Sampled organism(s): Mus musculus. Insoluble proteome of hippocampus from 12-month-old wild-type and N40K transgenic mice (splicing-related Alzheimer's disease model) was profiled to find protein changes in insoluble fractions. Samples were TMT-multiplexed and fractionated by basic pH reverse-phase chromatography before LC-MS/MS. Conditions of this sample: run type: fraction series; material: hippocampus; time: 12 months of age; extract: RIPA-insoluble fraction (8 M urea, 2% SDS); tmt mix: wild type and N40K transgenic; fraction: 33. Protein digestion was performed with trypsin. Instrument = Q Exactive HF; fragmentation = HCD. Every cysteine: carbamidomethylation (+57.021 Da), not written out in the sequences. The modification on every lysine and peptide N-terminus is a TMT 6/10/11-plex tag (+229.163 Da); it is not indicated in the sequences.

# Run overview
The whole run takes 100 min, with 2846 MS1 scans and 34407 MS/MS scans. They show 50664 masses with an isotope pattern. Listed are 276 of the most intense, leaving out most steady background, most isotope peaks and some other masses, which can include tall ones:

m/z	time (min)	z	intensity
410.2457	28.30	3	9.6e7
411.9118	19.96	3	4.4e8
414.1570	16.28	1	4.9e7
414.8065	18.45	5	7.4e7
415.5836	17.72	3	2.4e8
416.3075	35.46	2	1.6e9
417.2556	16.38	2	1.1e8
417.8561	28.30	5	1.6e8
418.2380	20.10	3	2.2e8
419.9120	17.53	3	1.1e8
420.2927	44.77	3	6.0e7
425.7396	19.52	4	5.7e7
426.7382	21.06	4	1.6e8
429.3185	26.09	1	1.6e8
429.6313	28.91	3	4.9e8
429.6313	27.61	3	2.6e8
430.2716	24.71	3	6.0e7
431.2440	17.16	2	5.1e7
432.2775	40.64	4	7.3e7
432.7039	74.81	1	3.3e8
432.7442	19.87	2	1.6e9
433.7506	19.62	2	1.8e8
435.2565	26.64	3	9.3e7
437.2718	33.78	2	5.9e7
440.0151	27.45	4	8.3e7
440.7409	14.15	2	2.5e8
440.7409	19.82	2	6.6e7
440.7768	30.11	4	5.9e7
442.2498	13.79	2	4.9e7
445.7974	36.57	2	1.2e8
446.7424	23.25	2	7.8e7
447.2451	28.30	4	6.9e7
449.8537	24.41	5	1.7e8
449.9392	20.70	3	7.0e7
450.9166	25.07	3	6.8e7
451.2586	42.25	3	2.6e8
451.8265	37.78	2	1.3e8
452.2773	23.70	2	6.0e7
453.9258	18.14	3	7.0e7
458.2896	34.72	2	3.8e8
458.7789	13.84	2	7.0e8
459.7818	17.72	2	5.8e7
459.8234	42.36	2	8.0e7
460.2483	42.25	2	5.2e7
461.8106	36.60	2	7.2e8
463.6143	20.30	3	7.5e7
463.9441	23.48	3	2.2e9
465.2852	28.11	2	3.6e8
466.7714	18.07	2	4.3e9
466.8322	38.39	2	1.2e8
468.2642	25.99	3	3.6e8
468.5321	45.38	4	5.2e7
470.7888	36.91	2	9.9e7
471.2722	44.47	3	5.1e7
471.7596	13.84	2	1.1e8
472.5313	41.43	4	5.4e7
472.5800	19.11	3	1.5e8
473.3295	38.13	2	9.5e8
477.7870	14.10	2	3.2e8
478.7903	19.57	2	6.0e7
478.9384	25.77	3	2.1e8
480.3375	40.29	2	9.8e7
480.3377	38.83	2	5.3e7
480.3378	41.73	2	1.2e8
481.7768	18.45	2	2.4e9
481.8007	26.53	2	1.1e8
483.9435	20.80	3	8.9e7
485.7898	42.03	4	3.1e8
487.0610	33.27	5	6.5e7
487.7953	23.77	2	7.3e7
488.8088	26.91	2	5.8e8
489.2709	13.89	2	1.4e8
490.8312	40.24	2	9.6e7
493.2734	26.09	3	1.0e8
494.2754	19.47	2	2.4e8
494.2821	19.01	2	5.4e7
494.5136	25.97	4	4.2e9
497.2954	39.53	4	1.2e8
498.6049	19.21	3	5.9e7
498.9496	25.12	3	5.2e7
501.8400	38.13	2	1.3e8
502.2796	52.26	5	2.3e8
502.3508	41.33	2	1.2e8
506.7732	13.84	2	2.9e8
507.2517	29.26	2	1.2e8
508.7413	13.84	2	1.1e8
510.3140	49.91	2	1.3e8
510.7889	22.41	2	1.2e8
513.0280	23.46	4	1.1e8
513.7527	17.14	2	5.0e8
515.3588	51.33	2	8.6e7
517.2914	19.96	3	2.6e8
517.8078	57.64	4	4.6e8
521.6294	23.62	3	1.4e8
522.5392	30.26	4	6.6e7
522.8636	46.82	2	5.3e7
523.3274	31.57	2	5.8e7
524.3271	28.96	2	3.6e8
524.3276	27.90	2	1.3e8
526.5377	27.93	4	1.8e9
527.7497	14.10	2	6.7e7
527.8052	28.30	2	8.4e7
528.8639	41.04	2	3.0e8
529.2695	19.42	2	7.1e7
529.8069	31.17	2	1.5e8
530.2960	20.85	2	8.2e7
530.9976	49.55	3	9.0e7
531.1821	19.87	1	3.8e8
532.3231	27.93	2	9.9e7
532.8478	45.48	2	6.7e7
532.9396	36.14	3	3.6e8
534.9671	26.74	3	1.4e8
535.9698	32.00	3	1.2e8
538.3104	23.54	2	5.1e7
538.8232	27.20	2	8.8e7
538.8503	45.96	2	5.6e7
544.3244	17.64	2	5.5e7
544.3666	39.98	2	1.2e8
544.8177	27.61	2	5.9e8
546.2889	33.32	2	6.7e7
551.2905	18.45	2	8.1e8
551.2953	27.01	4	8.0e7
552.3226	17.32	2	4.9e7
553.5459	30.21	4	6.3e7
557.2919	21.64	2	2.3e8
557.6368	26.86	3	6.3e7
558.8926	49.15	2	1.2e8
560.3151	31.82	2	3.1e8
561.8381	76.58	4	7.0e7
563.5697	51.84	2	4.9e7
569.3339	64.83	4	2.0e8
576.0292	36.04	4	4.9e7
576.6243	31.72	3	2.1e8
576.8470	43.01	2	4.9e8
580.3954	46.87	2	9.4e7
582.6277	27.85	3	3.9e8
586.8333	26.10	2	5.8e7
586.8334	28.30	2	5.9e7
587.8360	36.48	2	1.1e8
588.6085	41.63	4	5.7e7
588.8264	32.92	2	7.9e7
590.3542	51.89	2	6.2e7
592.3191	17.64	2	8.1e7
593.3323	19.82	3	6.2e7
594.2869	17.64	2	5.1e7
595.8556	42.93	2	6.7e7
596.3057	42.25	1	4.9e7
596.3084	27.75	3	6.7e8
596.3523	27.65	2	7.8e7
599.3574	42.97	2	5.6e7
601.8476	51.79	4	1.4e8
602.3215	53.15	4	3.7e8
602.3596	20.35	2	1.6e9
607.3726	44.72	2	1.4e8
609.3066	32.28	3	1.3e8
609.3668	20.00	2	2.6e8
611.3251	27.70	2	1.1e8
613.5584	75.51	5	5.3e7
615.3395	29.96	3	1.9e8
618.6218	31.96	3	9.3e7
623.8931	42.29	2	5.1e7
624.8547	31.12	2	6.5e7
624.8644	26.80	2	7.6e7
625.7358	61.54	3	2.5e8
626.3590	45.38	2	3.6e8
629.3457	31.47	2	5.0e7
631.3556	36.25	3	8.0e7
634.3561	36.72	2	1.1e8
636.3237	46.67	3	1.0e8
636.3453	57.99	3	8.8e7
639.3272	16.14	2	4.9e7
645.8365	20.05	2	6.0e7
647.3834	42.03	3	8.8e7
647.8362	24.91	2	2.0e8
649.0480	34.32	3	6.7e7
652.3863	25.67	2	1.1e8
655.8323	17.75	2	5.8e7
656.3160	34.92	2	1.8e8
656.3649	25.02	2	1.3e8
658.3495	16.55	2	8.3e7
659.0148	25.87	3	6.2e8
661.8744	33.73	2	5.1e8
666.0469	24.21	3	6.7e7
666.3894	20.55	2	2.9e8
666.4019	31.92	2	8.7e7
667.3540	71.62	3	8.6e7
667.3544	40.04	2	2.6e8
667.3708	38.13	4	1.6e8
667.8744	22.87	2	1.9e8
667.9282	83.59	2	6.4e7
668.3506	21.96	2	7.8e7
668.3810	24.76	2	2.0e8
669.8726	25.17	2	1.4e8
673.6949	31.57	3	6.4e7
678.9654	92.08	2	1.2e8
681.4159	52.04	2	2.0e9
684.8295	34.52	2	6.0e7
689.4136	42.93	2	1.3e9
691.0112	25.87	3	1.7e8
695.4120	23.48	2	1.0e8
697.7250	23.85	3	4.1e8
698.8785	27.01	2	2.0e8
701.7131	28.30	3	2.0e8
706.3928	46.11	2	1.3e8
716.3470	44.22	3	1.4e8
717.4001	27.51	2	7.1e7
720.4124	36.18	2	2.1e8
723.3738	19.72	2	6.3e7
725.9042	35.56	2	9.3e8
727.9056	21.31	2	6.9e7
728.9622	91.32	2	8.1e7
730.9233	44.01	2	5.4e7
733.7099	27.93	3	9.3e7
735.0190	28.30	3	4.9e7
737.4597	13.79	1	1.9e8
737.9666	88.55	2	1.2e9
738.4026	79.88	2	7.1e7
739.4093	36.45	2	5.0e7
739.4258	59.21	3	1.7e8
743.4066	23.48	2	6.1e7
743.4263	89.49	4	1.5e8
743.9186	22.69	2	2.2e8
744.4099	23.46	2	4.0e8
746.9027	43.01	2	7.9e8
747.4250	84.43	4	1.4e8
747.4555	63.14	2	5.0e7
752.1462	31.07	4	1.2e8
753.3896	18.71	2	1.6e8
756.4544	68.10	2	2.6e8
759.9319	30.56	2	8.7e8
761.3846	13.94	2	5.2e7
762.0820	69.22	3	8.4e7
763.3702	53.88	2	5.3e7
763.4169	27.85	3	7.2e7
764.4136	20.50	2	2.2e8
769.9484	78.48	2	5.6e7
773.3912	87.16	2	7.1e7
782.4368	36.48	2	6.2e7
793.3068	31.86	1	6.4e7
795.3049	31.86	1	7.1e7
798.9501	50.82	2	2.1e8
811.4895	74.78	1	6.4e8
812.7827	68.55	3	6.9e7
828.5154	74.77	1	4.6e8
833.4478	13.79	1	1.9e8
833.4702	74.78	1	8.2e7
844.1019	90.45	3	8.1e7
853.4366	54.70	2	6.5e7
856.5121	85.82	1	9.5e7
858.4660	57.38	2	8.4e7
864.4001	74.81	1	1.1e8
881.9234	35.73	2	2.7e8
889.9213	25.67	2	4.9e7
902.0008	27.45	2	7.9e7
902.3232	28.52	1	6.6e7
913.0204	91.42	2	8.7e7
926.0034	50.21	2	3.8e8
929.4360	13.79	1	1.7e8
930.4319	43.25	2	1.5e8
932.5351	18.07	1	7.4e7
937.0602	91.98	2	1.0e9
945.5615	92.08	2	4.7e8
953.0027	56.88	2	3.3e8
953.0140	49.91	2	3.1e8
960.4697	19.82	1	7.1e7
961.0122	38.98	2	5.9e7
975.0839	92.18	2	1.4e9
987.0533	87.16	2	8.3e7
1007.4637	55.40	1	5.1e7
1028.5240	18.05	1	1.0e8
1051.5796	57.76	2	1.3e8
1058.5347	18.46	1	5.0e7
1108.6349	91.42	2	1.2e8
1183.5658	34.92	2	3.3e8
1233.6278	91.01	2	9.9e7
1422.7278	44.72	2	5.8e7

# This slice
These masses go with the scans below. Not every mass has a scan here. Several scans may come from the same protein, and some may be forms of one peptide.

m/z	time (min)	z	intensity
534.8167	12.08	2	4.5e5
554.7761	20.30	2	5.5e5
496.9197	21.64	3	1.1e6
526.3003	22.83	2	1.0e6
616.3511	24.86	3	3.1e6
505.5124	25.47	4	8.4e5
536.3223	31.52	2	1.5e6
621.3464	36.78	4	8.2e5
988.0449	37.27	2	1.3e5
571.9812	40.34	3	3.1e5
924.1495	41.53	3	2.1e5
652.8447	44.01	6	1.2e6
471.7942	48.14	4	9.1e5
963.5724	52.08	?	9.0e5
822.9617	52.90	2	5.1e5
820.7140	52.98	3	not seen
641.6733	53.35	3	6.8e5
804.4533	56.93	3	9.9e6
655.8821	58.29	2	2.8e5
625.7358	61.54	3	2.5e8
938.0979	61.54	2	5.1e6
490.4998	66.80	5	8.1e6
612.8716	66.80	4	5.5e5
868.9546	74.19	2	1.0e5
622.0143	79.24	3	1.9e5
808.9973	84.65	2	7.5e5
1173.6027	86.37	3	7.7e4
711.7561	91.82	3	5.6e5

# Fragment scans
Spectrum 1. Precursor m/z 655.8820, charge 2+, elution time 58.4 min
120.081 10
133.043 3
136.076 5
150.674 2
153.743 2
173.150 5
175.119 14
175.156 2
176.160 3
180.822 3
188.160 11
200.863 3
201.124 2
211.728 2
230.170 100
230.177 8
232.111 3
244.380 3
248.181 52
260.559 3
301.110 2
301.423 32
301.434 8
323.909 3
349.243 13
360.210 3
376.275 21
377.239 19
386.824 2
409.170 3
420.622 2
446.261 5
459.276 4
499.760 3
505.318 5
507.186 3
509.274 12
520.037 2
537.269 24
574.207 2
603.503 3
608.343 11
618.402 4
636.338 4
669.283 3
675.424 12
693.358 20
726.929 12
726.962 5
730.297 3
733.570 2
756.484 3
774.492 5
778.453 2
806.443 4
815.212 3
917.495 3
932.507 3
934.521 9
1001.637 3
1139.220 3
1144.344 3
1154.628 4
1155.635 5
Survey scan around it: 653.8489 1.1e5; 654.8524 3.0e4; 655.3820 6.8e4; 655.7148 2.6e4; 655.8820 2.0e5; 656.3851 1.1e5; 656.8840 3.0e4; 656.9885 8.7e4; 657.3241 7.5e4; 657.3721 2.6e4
Matched peaks: 376.28: y1 | 505.32: y2 | 618.40: y3 | 675.42: y4 | 774.49: y5 | 934.52: y6 | 377.24: b1 | 537.27: b2 | 636.34: b3 | 693.36: b4 | 806.44: b5 | 917.50: y6-NH3 | 349.24: a1 | 509.27: a2 | 608.34: a3 | 778.45: a5 | 120.08: Imm-F | 133.04: Imm-C(cam) | 230.17: tag ion
Suggested sequence: FCVGLQ[Deamidated]K [0.99]
Protein: Creatine kinase M-type (Ckm, P07310)

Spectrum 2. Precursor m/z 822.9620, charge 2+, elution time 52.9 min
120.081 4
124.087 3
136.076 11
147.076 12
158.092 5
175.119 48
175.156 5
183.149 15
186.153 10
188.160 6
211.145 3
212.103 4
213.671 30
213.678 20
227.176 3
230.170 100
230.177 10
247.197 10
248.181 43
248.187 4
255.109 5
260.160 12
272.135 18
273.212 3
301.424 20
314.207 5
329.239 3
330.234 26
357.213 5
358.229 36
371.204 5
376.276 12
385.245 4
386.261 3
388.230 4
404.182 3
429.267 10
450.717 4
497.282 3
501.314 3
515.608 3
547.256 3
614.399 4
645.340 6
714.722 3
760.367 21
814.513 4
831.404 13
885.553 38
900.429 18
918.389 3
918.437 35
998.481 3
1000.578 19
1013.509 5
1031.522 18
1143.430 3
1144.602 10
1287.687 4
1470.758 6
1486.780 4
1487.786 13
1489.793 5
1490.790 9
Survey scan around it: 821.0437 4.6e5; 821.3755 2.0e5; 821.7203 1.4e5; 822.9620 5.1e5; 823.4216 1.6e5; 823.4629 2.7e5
Matched peaks: 175.12: y1 | 388.23: y3 | 501.31: y4 | 614.40: y5 | 814.51: y7 | 885.55: y8 | 1000.58: y9 | 1287.69: y12 | 358.23: b1 | 429.27: b2 | 645.34: b4 | 760.37: b5 | 831.40: b6 | 918.44: b7 | 1031.52: b8 | 1144.60: b9 | 158.09: y1-NH3 | 272.14: y2-NH3 | 371.20: y3-NH3 | 900.43: b7-H2O | 1013.51: b8-H2O | 330.23: a1 | 227.18: internal LL | 314.21: internal SLL | 385.25: internal ASLL | 230.17: tag ion
Suggested sequence: QATDDASLLIVNR [0.99]
Protein: E3 ubiquitin-protein ligase BRE1A (Rnf20, Q5DTM8)

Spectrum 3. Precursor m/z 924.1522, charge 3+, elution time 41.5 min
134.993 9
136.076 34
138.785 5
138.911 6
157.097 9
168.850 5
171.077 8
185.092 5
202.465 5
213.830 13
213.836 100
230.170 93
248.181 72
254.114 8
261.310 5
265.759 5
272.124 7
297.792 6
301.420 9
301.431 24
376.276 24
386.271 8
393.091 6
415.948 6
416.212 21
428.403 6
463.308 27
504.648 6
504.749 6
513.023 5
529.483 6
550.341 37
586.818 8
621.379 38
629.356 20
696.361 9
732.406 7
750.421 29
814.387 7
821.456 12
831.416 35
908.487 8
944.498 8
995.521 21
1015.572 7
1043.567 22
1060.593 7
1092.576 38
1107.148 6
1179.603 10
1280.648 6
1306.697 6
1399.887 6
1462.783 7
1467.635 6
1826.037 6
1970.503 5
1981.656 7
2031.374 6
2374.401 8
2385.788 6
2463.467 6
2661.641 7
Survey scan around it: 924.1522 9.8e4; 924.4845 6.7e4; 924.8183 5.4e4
Matched peaks: 376.28: y1 | 463.31: y2 | 550.34: y3 | 621.38: y4 | 750.42: y5 | 821.46: y6 | 908.49: y7 | 995.52: y8 | 1092.58: y9 | 1179.60: y10 | 1280.65: y11 | 386.27: b1 | 629.36: b3 | 831.42: b5 | 416.21: b5++ | 944.50: b6 | 1043.57: b7 | 696.36: b10++ | 732.41: y5-H2O | 814.39: b5-NH3 | 1015.57: a7 | 157.10: internal GV | 185.09: internal SP | 254.11: internal SPS-H2O | 272.12: internal SPS | 136.08: Imm-Y | 230.17: tag ion
Suggested sequence: RQDSDLVQYGVTSPSSAEASSK [0.99]
Protein: Chromobox protein homolog 8 (Cbx8, Q9QXV1)

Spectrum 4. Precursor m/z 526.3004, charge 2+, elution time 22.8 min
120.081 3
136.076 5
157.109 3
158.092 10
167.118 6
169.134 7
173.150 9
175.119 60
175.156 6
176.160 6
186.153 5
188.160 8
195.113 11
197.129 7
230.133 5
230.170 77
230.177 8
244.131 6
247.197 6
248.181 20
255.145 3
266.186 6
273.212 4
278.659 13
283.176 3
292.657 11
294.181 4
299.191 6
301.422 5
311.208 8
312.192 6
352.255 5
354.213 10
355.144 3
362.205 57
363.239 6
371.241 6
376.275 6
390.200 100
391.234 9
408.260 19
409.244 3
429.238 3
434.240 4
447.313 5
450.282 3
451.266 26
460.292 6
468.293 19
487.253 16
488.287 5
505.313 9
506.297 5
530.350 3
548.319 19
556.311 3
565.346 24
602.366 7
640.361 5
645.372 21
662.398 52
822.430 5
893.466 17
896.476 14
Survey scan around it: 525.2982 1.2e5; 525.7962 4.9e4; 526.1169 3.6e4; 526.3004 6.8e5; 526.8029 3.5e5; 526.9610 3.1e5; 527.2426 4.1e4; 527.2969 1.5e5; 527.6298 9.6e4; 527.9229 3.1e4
Matched peaks: 175.12: y1 | 371.24: y3 | 468.29: y4 | 565.35: y5 | 283.18: y5++ | 662.40: y6 | 390.20: b1 | 487.25: b2 | 157.11: y1-H2O | 158.09: y1-NH3 | 354.21: y3-NH3 | 450.28: y4-H2O | 451.27: y4-NH3 | 548.32: y5-NH3 | 645.37: y6-NH3 | 362.21: a1 | 556.31: a3 | 167.12: internal PP-CO | 169.13: internal PV-CO | 195.11: internal PP | 197.13: internal PV | 294.18: internal PPV | 391.23: internal PPPV | 488.29: internal PPPPV | 230.17: tag ion
Suggested sequence: CPPPPVR [0.99]
Protein: Large ribosomal subunit protein mL44 (Mrpl44, Q9CY73)

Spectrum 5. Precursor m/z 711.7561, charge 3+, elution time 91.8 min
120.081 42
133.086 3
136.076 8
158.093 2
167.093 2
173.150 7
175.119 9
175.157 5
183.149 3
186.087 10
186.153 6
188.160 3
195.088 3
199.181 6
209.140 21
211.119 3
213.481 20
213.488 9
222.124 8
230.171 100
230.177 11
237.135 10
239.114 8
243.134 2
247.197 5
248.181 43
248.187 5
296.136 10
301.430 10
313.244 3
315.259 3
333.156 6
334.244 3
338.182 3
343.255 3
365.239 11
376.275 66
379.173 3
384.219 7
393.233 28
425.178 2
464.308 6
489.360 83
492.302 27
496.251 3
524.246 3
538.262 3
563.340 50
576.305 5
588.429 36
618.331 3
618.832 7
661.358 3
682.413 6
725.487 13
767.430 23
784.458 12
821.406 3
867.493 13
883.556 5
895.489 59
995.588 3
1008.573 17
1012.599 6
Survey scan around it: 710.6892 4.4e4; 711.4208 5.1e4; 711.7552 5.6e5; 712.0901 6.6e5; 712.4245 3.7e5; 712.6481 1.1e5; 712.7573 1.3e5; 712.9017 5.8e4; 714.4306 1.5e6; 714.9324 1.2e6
Matched peaks: 376.28: y1 | 489.36: y2 | 588.43: y3 | 725.49: y4 | 883.56: y6 | 1012.60: y7 | 393.23: b1 | 492.30: b2 | 563.34: b3 | 767.43: b5 | 895.49: b6 | 1008.57: b7 | 365.24: a1 | 464.31: a2 | 867.49: a6 | 158.09: internal GQ-CO | 186.09: internal GQ | 209.14: internal HV-CO | 211.12: internal TH-CO | 237.14: internal HV | 239.11: internal TH | 243.13: internal IE | 296.14: internal GTH | 333.16: internal FGQ | 338.18: internal THV | 425.18: internal EGTH | 120.08: Imm-F | 136.08: Imm-Y | 230.17: tag ion
Suggested sequence: YVAFGQLIEGTHVLK [0.99]
Protein: Probable inactive peptidyl-prolyl cis-trans isomerase-like 6 (Ppil6, Q9D6D8)

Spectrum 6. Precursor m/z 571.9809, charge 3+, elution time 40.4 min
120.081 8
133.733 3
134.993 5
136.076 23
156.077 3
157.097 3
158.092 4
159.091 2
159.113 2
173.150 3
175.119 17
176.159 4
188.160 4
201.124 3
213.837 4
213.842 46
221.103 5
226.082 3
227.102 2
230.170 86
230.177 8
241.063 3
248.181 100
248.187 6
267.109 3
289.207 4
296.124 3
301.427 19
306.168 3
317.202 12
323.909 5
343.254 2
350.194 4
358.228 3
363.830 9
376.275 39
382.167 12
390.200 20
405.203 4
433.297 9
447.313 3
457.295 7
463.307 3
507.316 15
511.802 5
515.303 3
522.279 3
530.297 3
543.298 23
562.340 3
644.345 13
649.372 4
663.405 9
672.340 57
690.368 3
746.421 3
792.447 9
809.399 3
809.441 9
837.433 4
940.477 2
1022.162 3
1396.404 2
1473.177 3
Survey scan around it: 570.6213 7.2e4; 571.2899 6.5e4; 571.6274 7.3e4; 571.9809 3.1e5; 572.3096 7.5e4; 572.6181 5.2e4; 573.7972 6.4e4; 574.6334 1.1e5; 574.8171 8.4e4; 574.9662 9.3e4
Matched peaks: 376.28: y1 | 507.32: y2 | 663.41: y4 | 792.45: y5 | 317.20: b1 | 543.30: b3 | 672.34: b4 | 809.40: b5 | 405.20: b5++ | 690.37: y10-H2O++ | 289.21: a1 | 515.30: a3 | 644.35: a4 | 230.17: tag ion
Suggested sequence: SPEEHLEGVMK [0.99]
Protein: Tyrosine-protein kinase BAZ1B (Baz1b, Q9Z277)

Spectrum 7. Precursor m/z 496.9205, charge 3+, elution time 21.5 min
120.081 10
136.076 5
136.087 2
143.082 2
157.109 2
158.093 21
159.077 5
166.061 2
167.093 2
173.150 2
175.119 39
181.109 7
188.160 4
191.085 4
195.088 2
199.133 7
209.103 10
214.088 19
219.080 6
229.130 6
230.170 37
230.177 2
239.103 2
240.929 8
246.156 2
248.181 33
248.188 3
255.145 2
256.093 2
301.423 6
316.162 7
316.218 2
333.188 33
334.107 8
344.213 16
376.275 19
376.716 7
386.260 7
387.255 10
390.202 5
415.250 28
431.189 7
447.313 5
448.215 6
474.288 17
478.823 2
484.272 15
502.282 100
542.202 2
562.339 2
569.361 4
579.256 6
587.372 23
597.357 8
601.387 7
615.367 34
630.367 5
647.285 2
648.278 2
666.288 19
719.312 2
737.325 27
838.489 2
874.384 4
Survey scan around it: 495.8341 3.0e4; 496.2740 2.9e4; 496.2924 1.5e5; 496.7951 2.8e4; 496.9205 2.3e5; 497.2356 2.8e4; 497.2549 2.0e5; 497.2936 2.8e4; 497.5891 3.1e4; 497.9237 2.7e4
Matched peaks: 175.12: y1 | 246.16: y2 | 333.19: y3 | 448.22: y4 | 579.26: y5 | 666.29: y6 | 737.33: y7 | 874.38: y8 | 344.21: b1 | 415.25: b2 | 502.28: b3 | 615.37: b4 | 376.72: b5++ | 157.11: y1-H2O | 158.09: y1-NH3 | 229.13: y2-NH3 | 316.16: y3-NH3 | 431.19: y4-NH3 | 648.28: y6-H2O | 719.31: y7-H2O | 484.27: b3-H2O | 597.36: b4-H2O | 316.22: a1 | 387.26: a2 | 474.29: a3 | 587.37: a4 | 159.08: internal AS | 181.11: internal HA-CO | 191.09: internal SM-CO | 209.10: internal HA | 219.08: internal SM | 334.11: internal SMD | 230.17: tag ion
Suggested sequence: NASIHASMDSAR [0.99]
Protein: Phospholipid phosphatase-related protein type 4 (Plppr4, Q7TME0)

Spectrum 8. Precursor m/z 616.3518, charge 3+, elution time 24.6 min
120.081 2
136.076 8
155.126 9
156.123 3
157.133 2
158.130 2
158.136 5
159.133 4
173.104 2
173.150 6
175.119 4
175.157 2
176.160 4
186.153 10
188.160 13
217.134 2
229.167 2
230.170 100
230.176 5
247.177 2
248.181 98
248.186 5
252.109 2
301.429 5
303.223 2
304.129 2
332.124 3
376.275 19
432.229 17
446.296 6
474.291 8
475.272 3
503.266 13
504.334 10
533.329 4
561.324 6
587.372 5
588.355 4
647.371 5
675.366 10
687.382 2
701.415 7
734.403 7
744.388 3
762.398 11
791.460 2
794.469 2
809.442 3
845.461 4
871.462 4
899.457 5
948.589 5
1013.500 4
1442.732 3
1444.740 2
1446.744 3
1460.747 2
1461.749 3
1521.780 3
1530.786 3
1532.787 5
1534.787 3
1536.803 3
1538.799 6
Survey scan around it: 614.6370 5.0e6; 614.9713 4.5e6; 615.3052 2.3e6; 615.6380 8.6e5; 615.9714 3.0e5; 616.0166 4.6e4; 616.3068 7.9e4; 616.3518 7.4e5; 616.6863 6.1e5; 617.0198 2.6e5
Matched peaks: no assignments
Suggested sequence: not identified

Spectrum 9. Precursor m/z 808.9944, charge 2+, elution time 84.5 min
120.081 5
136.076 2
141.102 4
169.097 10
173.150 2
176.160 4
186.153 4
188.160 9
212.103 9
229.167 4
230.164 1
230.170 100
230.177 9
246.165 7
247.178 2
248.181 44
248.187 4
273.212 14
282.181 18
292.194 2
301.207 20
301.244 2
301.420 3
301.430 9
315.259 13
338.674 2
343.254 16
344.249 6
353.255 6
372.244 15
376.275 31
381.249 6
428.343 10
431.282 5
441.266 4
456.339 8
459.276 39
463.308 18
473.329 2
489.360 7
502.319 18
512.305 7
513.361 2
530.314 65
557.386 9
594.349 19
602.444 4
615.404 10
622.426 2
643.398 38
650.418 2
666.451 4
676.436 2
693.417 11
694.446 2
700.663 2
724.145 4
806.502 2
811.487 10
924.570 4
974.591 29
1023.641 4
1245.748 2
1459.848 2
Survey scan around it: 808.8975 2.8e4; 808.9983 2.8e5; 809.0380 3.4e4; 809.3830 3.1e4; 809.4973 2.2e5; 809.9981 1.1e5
Matched peaks: 376.28: y1 | 463.31: y2 | 594.35: y3 | 693.42: y4 | 806.50: y5 | 974.59: y7 | 1245.75: y10 | 301.21: b1 | 372.24: b2 | 459.28: b3 | 530.31: b4 | 643.40: b5 | 811.49: b7 | 924.57: b8 | 1023.64: b9 | 441.27: b3-H2O | 512.31: b4-H2O | 273.21: a1 | 344.25: a2 | 431.28: a3 | 502.32: a4 | 615.40: a5 | 141.10: internal PA-CO | 169.10: internal PA | 282.18: internal ALP | 381.25: internal PALV | 230.17: tag ion
Suggested sequence: AASALPALVMSK [0.99]
Protein: Large ribosomal subunit protein uL4 (Rpl4, Q9D8E6)

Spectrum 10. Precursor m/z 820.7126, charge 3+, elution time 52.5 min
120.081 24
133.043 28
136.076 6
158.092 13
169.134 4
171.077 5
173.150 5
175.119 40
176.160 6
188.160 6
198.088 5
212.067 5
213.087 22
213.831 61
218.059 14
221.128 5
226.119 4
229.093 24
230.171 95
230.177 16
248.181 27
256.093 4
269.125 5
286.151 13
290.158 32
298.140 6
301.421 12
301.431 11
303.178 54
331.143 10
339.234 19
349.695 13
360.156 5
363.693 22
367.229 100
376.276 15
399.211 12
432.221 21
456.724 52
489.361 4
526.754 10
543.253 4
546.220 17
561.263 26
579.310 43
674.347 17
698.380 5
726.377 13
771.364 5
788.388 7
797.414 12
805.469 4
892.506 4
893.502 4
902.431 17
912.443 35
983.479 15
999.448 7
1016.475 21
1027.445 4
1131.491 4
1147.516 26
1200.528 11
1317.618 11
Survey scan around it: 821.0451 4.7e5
Matched peaks: 175.12: y1 | 303.18: y2 | 432.22: y3 | 561.26: y4 | 674.35: y5 | 788.39: y6 | 902.43: y7 | 1016.48: y8 | 1147.52: y9 | 1317.62: y11 | 367.23: b1 | 579.31: b3 | 290.16: b3++ | 726.38: b4 | 363.69: b4++ | 797.41: b5 | 399.21: b5++ | 912.44: b6 | 456.72: b6++ | 983.48: b7 | 1200.53: b9 | 158.09: y1-NH3 | 286.15: y2-NH3 | 543.25: y4-H2O | 771.36: y6-NH3 | 999.45: y8-NH3 | 339.23: a1 | 698.38: a4 | 213.09: internal PD | 218.06: internal CG | 229.09: internal NN | 331.14: internal CGL | 360.16: internal PDF | 546.22: internal PDFAD | 120.08: Imm-F | 133.04: Imm-C(cam) | 230.17: tag ion
Suggested sequence: HPDFADACGLMNNNIEEQR [0.99]
Protein: Dynamin-1-like protein (Dnm1l, Q8K1M6)

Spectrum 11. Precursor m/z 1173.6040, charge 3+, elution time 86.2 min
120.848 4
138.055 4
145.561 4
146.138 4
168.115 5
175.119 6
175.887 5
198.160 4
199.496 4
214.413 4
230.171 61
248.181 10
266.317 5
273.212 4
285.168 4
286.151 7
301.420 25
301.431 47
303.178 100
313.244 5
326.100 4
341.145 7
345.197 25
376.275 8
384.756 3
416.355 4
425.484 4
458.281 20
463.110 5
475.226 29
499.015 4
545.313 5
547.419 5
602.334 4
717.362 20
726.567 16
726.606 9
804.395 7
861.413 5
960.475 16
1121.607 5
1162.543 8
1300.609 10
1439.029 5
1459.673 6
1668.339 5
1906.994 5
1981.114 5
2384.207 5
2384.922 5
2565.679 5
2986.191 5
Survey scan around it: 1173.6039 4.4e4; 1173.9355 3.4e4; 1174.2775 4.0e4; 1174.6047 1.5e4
Matched peaks: 175.12: y1 | 303.18: y2 | 475.23: y4 | 960.48: y9 | 1300.61: y12 | 1121.61: y19++ | 345.20: b1 | 458.28: b2 | 545.31: b3 | 602.33: b4 | 717.36: b5 | 804.40: b6 | 861.41: b7 | 1162.54: b10 | 285.17: y2-H2O | 286.15: y2-NH3 | 1459.67: b13-H2O | 341.15: internal PQD | 230.17: tag ion
Suggested sequence: DLSGDSGTAEDLSLLSAKPQDVGTLDGDQR [0.90]
Protein: Opioid growth factor receptor (Ogfr, Q99PG2)

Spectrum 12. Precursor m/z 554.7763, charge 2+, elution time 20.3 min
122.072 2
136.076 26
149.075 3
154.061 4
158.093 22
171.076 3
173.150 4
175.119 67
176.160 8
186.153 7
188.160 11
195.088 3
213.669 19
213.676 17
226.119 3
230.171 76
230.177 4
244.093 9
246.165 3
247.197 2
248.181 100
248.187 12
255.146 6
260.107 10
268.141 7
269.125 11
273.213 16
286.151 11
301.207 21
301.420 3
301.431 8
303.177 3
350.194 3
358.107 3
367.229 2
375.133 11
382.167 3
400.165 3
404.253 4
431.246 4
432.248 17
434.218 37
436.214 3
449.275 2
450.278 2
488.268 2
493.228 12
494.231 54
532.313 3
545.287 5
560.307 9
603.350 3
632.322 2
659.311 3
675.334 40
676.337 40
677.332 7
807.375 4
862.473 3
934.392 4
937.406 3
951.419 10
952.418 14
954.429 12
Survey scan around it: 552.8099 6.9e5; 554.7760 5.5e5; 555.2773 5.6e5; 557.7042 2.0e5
Matched peaks: 175.12: y1 | 303.18: y2 | 434.22: y3 | 301.21: b1 | 432.25: b2 | 560.31: b3 | 675.33: b4 | 158.09: y1-NH3 | 286.15: y2-NH3 | 273.21: a1 | 404.25: a2 | 532.31: a3 | 375.13: internal MQD | 230.17: tag ion
Suggested sequence: AMQDMQR [0.98]
Protein: Opioid growth factor receptor (Ogfr, Q99PG2)

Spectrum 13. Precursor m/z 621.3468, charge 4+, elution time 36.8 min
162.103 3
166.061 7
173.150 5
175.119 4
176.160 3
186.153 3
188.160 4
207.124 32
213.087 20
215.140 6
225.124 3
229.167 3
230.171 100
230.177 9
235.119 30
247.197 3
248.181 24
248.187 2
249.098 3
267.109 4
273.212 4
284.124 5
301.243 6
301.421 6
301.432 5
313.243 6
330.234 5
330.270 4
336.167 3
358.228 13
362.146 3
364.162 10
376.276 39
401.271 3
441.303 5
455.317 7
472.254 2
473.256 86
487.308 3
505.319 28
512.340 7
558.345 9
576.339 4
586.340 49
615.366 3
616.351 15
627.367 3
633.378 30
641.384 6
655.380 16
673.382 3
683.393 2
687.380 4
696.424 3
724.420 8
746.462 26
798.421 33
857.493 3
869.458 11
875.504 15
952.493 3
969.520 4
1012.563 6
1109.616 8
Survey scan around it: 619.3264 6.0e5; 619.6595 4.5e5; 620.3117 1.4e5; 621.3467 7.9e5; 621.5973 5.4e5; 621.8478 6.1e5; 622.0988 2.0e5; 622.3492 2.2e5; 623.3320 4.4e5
Matched peaks: 376.28: y1 | 505.32: y2 | 633.38: y3 | 746.46: y4 | 875.50: y5 | 1012.56: y6 | 1109.62: y7 | 358.23: b1 | 473.26: b2 | 586.34: b3 | 683.39: b4 | 798.42: b5 | 869.46: b6 | 687.38: b8++ | 487.31: y2-H2O | 615.37: y3-H2O | 616.35: y3-NH3 | 857.49: y5-H2O | 952.49: b7-CH4SO | 330.23: a1 | 558.35: a3 | 207.12: internal PH-CO | 213.09: internal PD | 235.12: internal PH | 249.10: internal HE-H2O | 267.11: internal HE | 284.12: internal PDA | 364.16: internal PHE | 455.32: internal KP | 576.34: internal AM[Oxidation]K | 230.17: tag ion
Suggested sequence: QDLPDAM[Oxidation]KPHEIQEK [0.99]
Protein: ADP-ribosylation factor 6 (Arf6, P62331)

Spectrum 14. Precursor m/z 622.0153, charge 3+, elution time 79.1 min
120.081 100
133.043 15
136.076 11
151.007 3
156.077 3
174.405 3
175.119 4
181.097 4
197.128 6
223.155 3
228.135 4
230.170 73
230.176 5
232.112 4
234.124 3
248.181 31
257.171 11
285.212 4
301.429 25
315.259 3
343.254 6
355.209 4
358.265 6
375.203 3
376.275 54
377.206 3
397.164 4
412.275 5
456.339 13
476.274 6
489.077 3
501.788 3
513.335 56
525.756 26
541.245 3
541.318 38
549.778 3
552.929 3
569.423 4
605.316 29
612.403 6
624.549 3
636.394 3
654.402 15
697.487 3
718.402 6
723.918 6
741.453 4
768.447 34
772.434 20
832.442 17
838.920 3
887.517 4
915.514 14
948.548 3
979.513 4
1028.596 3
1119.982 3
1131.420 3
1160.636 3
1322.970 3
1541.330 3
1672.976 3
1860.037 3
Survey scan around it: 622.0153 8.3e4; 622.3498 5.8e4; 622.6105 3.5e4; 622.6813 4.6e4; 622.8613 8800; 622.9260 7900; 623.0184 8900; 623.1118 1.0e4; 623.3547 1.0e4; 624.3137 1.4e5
Matched peaks: 376.28: y1 | 513.34: y2 | 257.17: y2++ | 612.40: y3 | 772.43: y4 | 377.21: b1 | 476.27: b2 | 605.32: b3 | 718.40: b4 | 832.44: b5 | 979.51: b6 | 358.27: y1-H2O | 412.28: b2-CH4SO | 541.32: b3-CH4SO | 654.40: b4-CH4SO | 768.45: b5-CH4SO | 915.51: b6-CH4SO | 1028.60: b7-CH4SO | 228.14: internal IN | 375.20: internal INF | 397.16: internal CVH | 120.08: Imm-F | 133.04: Imm-C(cam) | 230.17: tag ion
Suggested sequence: M[Oxidation]VEINFLCVHK [0.99]
Protein: Glycylpeptide N-tetradecanoyltransferase 1 (Nmt1, O70310) (or a close relative)

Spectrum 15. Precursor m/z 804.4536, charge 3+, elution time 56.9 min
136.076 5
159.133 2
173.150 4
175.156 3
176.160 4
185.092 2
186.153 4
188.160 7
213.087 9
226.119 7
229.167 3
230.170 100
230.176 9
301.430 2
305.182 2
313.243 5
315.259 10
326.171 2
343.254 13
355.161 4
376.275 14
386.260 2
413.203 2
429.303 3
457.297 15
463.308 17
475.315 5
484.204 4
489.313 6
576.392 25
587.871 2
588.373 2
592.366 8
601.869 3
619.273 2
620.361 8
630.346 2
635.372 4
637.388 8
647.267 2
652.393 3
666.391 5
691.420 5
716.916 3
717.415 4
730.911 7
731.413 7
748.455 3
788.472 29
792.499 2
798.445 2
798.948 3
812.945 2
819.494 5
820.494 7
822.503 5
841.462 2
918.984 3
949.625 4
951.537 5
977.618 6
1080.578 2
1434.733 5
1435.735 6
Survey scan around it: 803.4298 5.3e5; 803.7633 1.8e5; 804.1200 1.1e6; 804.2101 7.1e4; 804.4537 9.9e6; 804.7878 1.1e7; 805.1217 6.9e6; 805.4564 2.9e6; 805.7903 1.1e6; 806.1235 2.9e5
Matched peaks: 376.28: y1 | 463.31: y2 | 576.39: y3 | 691.42: y4 | 788.47: y5 | 951.54: y6 | 1080.58: y7 | 1434.73: y10 | 343.25: b1 | 457.30: b2 | 620.36: b3 | 977.62: b4 | 489.31: b4++ | 601.87: b6++ | 666.39: b7++ | 730.91: b8++ | 315.26: a1 | 429.30: a2 | 592.37: a3 | 949.63: a4 | 798.45: prec-H2O+++ | 185.09: internal PD-CO | 213.09: internal PD | 226.12: internal PQ | 326.17: internal PDL | 355.16: internal PQE | 413.20: internal PDLS | 484.20: internal PQEE | 635.37: internal NYK | 647.27: internal PQEEY | 136.08: Imm-Y | 230.17: tag ion | 731.41: b8++ M+1 | 1435.74: y10 M+1
Suggested sequence: LNYKPQEEYPDLSK [0.99]
Protein: Creatine kinase M-type (Ckm, P07310)

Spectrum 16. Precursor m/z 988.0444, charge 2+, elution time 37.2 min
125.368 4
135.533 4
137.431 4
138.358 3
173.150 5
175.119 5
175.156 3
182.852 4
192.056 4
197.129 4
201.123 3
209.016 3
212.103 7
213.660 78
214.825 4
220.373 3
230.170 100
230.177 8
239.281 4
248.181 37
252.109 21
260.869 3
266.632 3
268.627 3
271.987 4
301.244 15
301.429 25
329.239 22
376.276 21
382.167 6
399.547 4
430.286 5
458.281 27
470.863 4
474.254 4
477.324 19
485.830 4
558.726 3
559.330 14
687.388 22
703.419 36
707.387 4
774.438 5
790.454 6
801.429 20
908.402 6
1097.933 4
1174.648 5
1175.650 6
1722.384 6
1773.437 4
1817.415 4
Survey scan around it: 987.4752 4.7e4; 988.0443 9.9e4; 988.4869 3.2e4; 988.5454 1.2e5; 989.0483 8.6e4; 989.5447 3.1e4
Matched peaks: 376.28: y1 | 477.32: y2 | 703.42: y4 | 790.45: y5 | 1174.65: y9 | 329.24: b1 | 458.28: b2 | 559.33: b3 | 687.39: b4 | 801.43: b5 | 301.24: a1 | 430.29: a2 | 230.17: tag ion | 1175.65: y9 M+1
Suggested sequence: VETQNPSLSSPETK [0.99]
Protein: A-kinase anchor protein 13 (Akap13, E9Q394)

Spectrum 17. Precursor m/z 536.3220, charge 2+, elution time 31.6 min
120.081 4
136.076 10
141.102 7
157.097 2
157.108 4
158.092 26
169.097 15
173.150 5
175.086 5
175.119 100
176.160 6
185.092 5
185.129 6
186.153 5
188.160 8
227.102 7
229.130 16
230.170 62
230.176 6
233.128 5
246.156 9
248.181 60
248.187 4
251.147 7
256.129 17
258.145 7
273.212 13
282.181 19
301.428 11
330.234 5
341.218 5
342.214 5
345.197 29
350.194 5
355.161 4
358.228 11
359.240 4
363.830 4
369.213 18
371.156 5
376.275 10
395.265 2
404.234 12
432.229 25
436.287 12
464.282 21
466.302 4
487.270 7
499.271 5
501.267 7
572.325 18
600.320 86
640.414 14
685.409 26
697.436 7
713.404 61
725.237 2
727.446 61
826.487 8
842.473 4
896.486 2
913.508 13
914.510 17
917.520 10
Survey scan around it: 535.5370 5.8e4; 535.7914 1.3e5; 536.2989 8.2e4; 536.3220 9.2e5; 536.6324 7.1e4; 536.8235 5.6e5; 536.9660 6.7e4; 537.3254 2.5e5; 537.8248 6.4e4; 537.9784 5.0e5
Matched peaks: 175.12: y1 | 246.16: y2 | 359.24: y3 | 640.41: y6 | 727.45: y7 | 345.20: b1 | 432.23: b2 | 600.32: b4 | 713.40: b5 | 826.49: b6 | 157.11: y1-H2O | 158.09: y1-NH3 | 229.13: y2-NH3 | 342.21: y3-NH3 | 404.23: a2 | 572.33: a4 | 685.41: a5 | 141.10: internal PA-CO | 157.10: internal SP-CO | 169.10: internal PA | 185.09: internal SP | 185.13: internal AL | 256.13: internal SPA | 282.18: internal PAL | 369.21: internal SPAL | 395.27: internal PALI | 466.30: internal PALIA | 230.17: tag ion
Suggested sequence: DSPALIAR [0.99]
Protein: Pentatricopeptide repeat-containing protein 2, mitochondrial (Ptcd2, Q8R3K3)

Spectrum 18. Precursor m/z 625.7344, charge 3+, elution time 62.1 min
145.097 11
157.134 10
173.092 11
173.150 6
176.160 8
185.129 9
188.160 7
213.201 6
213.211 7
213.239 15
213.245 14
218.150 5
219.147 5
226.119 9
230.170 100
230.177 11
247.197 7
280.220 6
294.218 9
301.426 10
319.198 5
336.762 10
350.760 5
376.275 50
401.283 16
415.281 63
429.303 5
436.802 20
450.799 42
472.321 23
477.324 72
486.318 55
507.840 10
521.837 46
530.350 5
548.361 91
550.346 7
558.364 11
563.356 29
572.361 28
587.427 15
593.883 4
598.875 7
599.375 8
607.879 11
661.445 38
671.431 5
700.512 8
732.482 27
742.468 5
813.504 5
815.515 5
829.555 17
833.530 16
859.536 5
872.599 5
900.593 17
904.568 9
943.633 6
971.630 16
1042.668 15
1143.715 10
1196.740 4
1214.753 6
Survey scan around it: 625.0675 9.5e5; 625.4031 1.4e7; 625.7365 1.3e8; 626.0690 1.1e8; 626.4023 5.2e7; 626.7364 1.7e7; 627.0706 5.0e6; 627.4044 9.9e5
Matched peaks: 376.28: y1 | 477.32: y2 | 548.36: y3 | 661.45: y4 | 732.48: y5 | 833.53: y6 | 904.57: y7 | 587.43: b1 | 294.22: b1++ | 700.51: b2 | 350.76: b2++ | 829.56: b3 | 415.28: b3++ | 900.59: b4 | 450.80: b4++ | 971.63: b5 | 486.32: b5++ | 1042.67: b6 | 521.84: b6++ | 1143.72: b7 | 572.36: b7++ | 1214.75: b8 | 607.88: b8++ | 530.35: y3-H2O | 815.52: y6-H2O | 563.36: b7-H2O++ | 1196.74: b8-H2O | 598.88: b8-H2O++ | 872.60: a4 | 943.63: a5 | 145.10: internal AT-CO | 157.13: internal AL-CO | 173.09: internal AT | 185.13: internal AL | 230.17: tag ion | 599.38: b8-H2O++ M+1
Suggested sequence: KLEAAATALATK [0.99]
Protein: Large ribosomal subunit protein uL4 (Rpl4, Q9D8E6)

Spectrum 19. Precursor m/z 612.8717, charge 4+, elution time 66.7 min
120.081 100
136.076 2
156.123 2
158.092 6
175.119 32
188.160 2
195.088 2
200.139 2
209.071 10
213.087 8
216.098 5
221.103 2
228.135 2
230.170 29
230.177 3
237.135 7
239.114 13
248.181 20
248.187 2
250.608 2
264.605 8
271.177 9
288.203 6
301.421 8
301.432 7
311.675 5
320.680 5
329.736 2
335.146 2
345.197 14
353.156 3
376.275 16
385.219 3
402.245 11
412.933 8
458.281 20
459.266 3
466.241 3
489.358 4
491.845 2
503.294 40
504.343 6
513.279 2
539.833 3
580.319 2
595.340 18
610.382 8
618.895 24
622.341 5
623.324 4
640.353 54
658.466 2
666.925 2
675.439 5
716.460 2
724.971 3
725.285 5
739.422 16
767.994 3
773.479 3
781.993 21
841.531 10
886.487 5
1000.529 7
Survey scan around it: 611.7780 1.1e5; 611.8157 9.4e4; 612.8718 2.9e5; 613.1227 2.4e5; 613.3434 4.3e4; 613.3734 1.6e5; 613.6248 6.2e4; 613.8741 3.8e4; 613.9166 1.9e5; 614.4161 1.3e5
Matched peaks: 175.12: y1 | 288.20: y2 | 402.25: y3 | 503.29: y4 | 640.35: y5 | 320.68: y5++ | 739.42: y6 | 886.49: y7 | 1000.53: y8 | 658.47: b2 | 329.74: b2++ | 618.90: b7++ | 412.93: b7+++ | 675.44: b8++ | 724.97: b9++ | 781.99: b10++ | 158.09: y1-NH3 | 271.18: y2-NH3 | 385.22: y3-NH3 | 622.34: y5-H2O | 623.32: y5-NH3 | 311.68: y5-H2O++ | 504.34: b5-NH3++ | 610.38: b7-NH3++ | 666.93: b8-NH3++ | 716.46: b9-NH3++ | 773.48: b10-NH3++ | 200.14: internal NL-CO | 213.09: internal PD | 216.10: internal TN | 221.10: internal HT-H2O | 228.14: internal NL | 237.14: internal VH | 239.11: internal HT | 335.15: internal HTN-H2O | 353.16: internal HTN | 466.24: internal HTNL | 120.08: Imm-F | 230.17: tag ion
Suggested sequence: KAPIRPDIVNFVHTNLR [0.99]
Protein: Large ribosomal subunit protein uL4 (Rpl4, Q9D8E6)

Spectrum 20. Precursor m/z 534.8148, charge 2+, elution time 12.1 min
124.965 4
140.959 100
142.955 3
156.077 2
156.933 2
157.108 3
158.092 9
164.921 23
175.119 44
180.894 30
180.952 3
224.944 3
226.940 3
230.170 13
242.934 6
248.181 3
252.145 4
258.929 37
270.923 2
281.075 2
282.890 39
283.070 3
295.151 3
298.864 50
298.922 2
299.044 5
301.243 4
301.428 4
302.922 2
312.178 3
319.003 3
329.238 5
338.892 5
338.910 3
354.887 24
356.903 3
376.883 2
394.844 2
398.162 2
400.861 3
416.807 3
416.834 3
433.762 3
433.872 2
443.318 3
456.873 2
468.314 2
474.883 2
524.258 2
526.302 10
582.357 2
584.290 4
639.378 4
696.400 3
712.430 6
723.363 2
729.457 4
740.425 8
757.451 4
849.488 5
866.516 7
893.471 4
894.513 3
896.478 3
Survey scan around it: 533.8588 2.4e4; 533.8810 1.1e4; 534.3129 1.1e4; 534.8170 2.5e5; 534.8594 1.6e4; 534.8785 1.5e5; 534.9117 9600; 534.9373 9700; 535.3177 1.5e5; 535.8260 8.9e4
Matched peaks: 175.12: y1 | 312.18: y2 | 584.29: y6 | 329.24: b1 | 757.45: b6 | 894.51: b7 | 157.11: y1-H2O | 158.09: y1-NH3 | 295.15: y2-NH3 | 723.36: y7-NH3 | 468.31: b2-NH3 | 582.36: b4-NH3 | 639.38: b5-NH3 | 740.43: b6-NH3 | 301.24: a1 | 729.46: a6 | 866.52: a7 | 526.30: prec-NH3++ | 230.17: tag ion
Suggested sequence: VRGGGTHR [0.98]
Protein: Large ribosomal subunit protein uL4 (Rpl4, Q9D8E6)

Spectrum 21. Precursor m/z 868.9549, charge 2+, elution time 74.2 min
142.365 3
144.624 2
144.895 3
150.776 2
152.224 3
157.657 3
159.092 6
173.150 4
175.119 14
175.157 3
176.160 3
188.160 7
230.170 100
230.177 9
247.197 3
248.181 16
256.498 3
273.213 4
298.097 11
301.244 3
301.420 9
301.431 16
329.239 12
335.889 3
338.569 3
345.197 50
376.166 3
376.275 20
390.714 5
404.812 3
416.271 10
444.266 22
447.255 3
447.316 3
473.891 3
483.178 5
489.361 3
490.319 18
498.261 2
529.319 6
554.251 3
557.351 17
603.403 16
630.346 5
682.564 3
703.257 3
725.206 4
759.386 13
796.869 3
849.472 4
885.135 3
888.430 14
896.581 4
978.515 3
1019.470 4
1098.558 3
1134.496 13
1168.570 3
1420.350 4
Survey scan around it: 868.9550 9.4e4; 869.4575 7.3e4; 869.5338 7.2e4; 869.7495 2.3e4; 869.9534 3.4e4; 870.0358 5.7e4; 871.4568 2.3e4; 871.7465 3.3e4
Matched peaks: 376.28: y1 | 490.32: y2 | 603.40: y3 | 849.47: y5 | 978.52: y6 | 345.20: b1 | 444.27: b2 | 630.35: b3 | 759.39: b4 | 888.43: b5 | 1019.47: b6 | 1134.50: b7 | 416.27: a2 | 159.09: Imm-W | 230.17: tag ion
Suggested sequence: DVWEEMDINK [0.99]
Protein: Tau-tubulin kinase 2 (Ttbk2, Q3UVR3)

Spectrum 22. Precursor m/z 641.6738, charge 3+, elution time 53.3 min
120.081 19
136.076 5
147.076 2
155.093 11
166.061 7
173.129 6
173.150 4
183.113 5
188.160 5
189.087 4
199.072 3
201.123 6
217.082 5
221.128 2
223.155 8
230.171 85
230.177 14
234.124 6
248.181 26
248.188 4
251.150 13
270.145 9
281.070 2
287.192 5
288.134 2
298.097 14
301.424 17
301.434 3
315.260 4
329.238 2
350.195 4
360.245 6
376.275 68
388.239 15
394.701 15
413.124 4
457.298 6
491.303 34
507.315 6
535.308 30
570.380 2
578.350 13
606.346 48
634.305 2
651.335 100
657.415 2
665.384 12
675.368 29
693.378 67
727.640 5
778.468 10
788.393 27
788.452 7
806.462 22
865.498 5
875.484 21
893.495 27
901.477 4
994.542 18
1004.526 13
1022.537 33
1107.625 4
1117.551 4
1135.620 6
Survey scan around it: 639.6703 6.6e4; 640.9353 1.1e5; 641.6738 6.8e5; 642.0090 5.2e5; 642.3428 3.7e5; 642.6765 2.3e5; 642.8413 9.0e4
Matched peaks: 376.28: y1 | 491.30: y2 | 651.34: y3 | 788.39: y4 | 394.70: y4++ | 901.48: y5 | 1117.55: y7 | 287.19: b1 | 388.24: b2 | 535.31: b3 | 606.35: b4 | 693.38: b5 | 806.46: b6 | 893.50: b7 | 1022.54: b8 | 1135.62: b9 | 634.31: y3-NH3 | 675.37: b5-H2O | 788.45: b6-H2O | 875.48: b7-H2O | 1004.53: b8-H2O | 360.25: a2 | 507.32: a3 | 578.35: a4 | 665.38: a5 | 778.47: a6 | 865.50: a7 | 994.54: a8 | 1107.63: a9 | 173.13: internal SL-CO | 183.11: internal SL-H2O | 189.09: internal SE-CO | 199.07: internal SE-H2O | 201.12: internal SL | 217.08: internal SE | 223.16: internal LH-CO | 251.15: internal LH | 298.10: internal HC | 413.12: internal HCD | 120.08: Imm-F | 230.17: tag ion
Suggested sequence: GTFASLSELHCDK [0.99]
Protein: Beta-globin (Hbbt1, A8DUK2) (or a close relative)

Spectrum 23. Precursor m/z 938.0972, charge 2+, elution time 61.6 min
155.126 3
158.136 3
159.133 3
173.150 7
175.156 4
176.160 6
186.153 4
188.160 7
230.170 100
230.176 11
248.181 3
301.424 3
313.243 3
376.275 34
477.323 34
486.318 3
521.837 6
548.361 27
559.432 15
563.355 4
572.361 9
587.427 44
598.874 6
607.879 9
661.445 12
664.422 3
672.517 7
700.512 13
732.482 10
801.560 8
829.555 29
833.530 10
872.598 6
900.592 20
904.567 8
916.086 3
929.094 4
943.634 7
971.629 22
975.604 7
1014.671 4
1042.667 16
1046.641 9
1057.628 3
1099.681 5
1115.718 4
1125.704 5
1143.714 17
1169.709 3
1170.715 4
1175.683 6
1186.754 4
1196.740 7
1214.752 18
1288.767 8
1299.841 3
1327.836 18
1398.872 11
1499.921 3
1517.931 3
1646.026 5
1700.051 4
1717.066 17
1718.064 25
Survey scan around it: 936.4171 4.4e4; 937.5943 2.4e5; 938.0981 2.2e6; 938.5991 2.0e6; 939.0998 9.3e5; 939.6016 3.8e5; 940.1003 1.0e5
The same neutral mass as scan 18, at another charge and at about the same time. The peaks in common include scan 18's b8++, y1, y2, y3, y4, y5, y6 and y7.
Matched peaks: 376.28: y1 | 477.32: y2 | 548.36: y3 | 661.45: y4 | 732.48: y5 | 833.53: y6 | 904.57: y7 | 975.60: y8 | 1046.64: y9 | 1175.68: y10 | 1288.77: y11 | 587.43: b1 | 700.51: b2 | 829.56: b3 | 900.59: b4 | 971.63: b5 | 1042.67: b6 | 521.84: b6++ | 1143.71: b7 | 572.36: b7++ | 1214.75: b8 | 607.88: b8++ | 1327.84: b9 | 664.42: b9++ | 1398.87: b10 | 1499.92: b11 | 1125.70: b7-H2O | 563.36: b7-H2O++ | 1196.74: b8-H2O | 598.87: b8-H2O++ | 559.43: a1 | 672.52: a2 | 801.56: a3 | 872.60: a4 | 943.63: a5 | 1014.67: a6 | 1115.72: a7 | 1186.75: a8 | 1299.84: a9 | 929.09: prec-H2O++ | 230.17: tag ion
Suggested sequence: KLEAAATALATK [0.99]
Protein: Large ribosomal subunit protein uL4 (Rpl4, Q9D8E6)

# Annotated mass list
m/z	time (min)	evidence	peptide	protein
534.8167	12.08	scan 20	VRGGGTHR	Rpl4
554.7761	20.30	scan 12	AMQDMQR	Ogfr
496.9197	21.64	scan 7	NASIHASMDSAR	Plppr4
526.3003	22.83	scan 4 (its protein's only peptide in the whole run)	CPPPPVR	Mrpl44 (rests on one peptide)
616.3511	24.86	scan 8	no label	-
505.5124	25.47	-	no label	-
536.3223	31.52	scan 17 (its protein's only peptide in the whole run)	DSPALIAR	Ptcd2 (rests on one peptide)
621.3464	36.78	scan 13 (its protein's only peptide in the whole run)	QDLPDAM[Oxidation]KPHEIQEK	Arf6 (rests on one peptide)
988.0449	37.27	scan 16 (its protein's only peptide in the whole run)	VETQNPSLSSPETK	Akap13 (rests on one peptide)
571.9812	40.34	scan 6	SPEEHLEGVMK	Baz1b
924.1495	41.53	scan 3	RQDSDLVQYGVTSPSSAEASSK	Cbx8
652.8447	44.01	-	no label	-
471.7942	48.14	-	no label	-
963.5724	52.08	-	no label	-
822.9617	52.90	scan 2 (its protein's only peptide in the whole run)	QATDDASLLIVNR	Rnf20 (rests on one peptide)
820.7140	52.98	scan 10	HPDFADACGLMNNNIEEQR	Dnm1l
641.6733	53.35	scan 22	GTFASLSELHCDK	Hbbt1 (or a close relative)
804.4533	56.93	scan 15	LNYKPQEEYPDLSK	Ckm
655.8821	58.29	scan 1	FCVGLQ[Deamidated]K	Ckm
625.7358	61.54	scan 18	KLEAAATALATK	Rpl4
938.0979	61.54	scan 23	KLEAAATALATK	Rpl4
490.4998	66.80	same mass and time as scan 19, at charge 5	KAPIRPDIVNFVHTNLR	Rpl4
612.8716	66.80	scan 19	KAPIRPDIVNFVHTNLR	Rpl4
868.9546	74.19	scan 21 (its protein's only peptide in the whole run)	DVWEEMDINK	Ttbk2 (rests on one peptide)
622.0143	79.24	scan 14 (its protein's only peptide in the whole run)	M[Oxidation]VEINFLCVHK	Nmt1 (or a close relative) (rests on one peptide)
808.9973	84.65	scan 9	AASALPALVMSK	Rpl4
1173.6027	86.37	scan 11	DLSGDSGTAEDLSLLSAKPQDVGTLDGDQR	Ogfr
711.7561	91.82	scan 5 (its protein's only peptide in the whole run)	YVAFGQLIEGTHVLK	Ppil6 (rests on one peptide)

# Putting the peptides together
- Scans 1 and 15: 2 peptides of Creatine kinase M-type (Ckm, P07310). These scans cover residues 12-25 and 253-259 of its 381 residues.
- Scans 9, 18, 19, 20 and 23: 4 peptides of Large ribosomal subunit protein uL4 (Rpl4, Q9D8E6). These scans cover residues 29-45, 79-86, 129-140 and 353-364 of its 419 residues.
- Scans 11 and 12: 2 peptides of Opioid growth factor receptor (Ogfr, Q99PG2). These scans cover residues 58-64 and 325-354 of its 633 residues.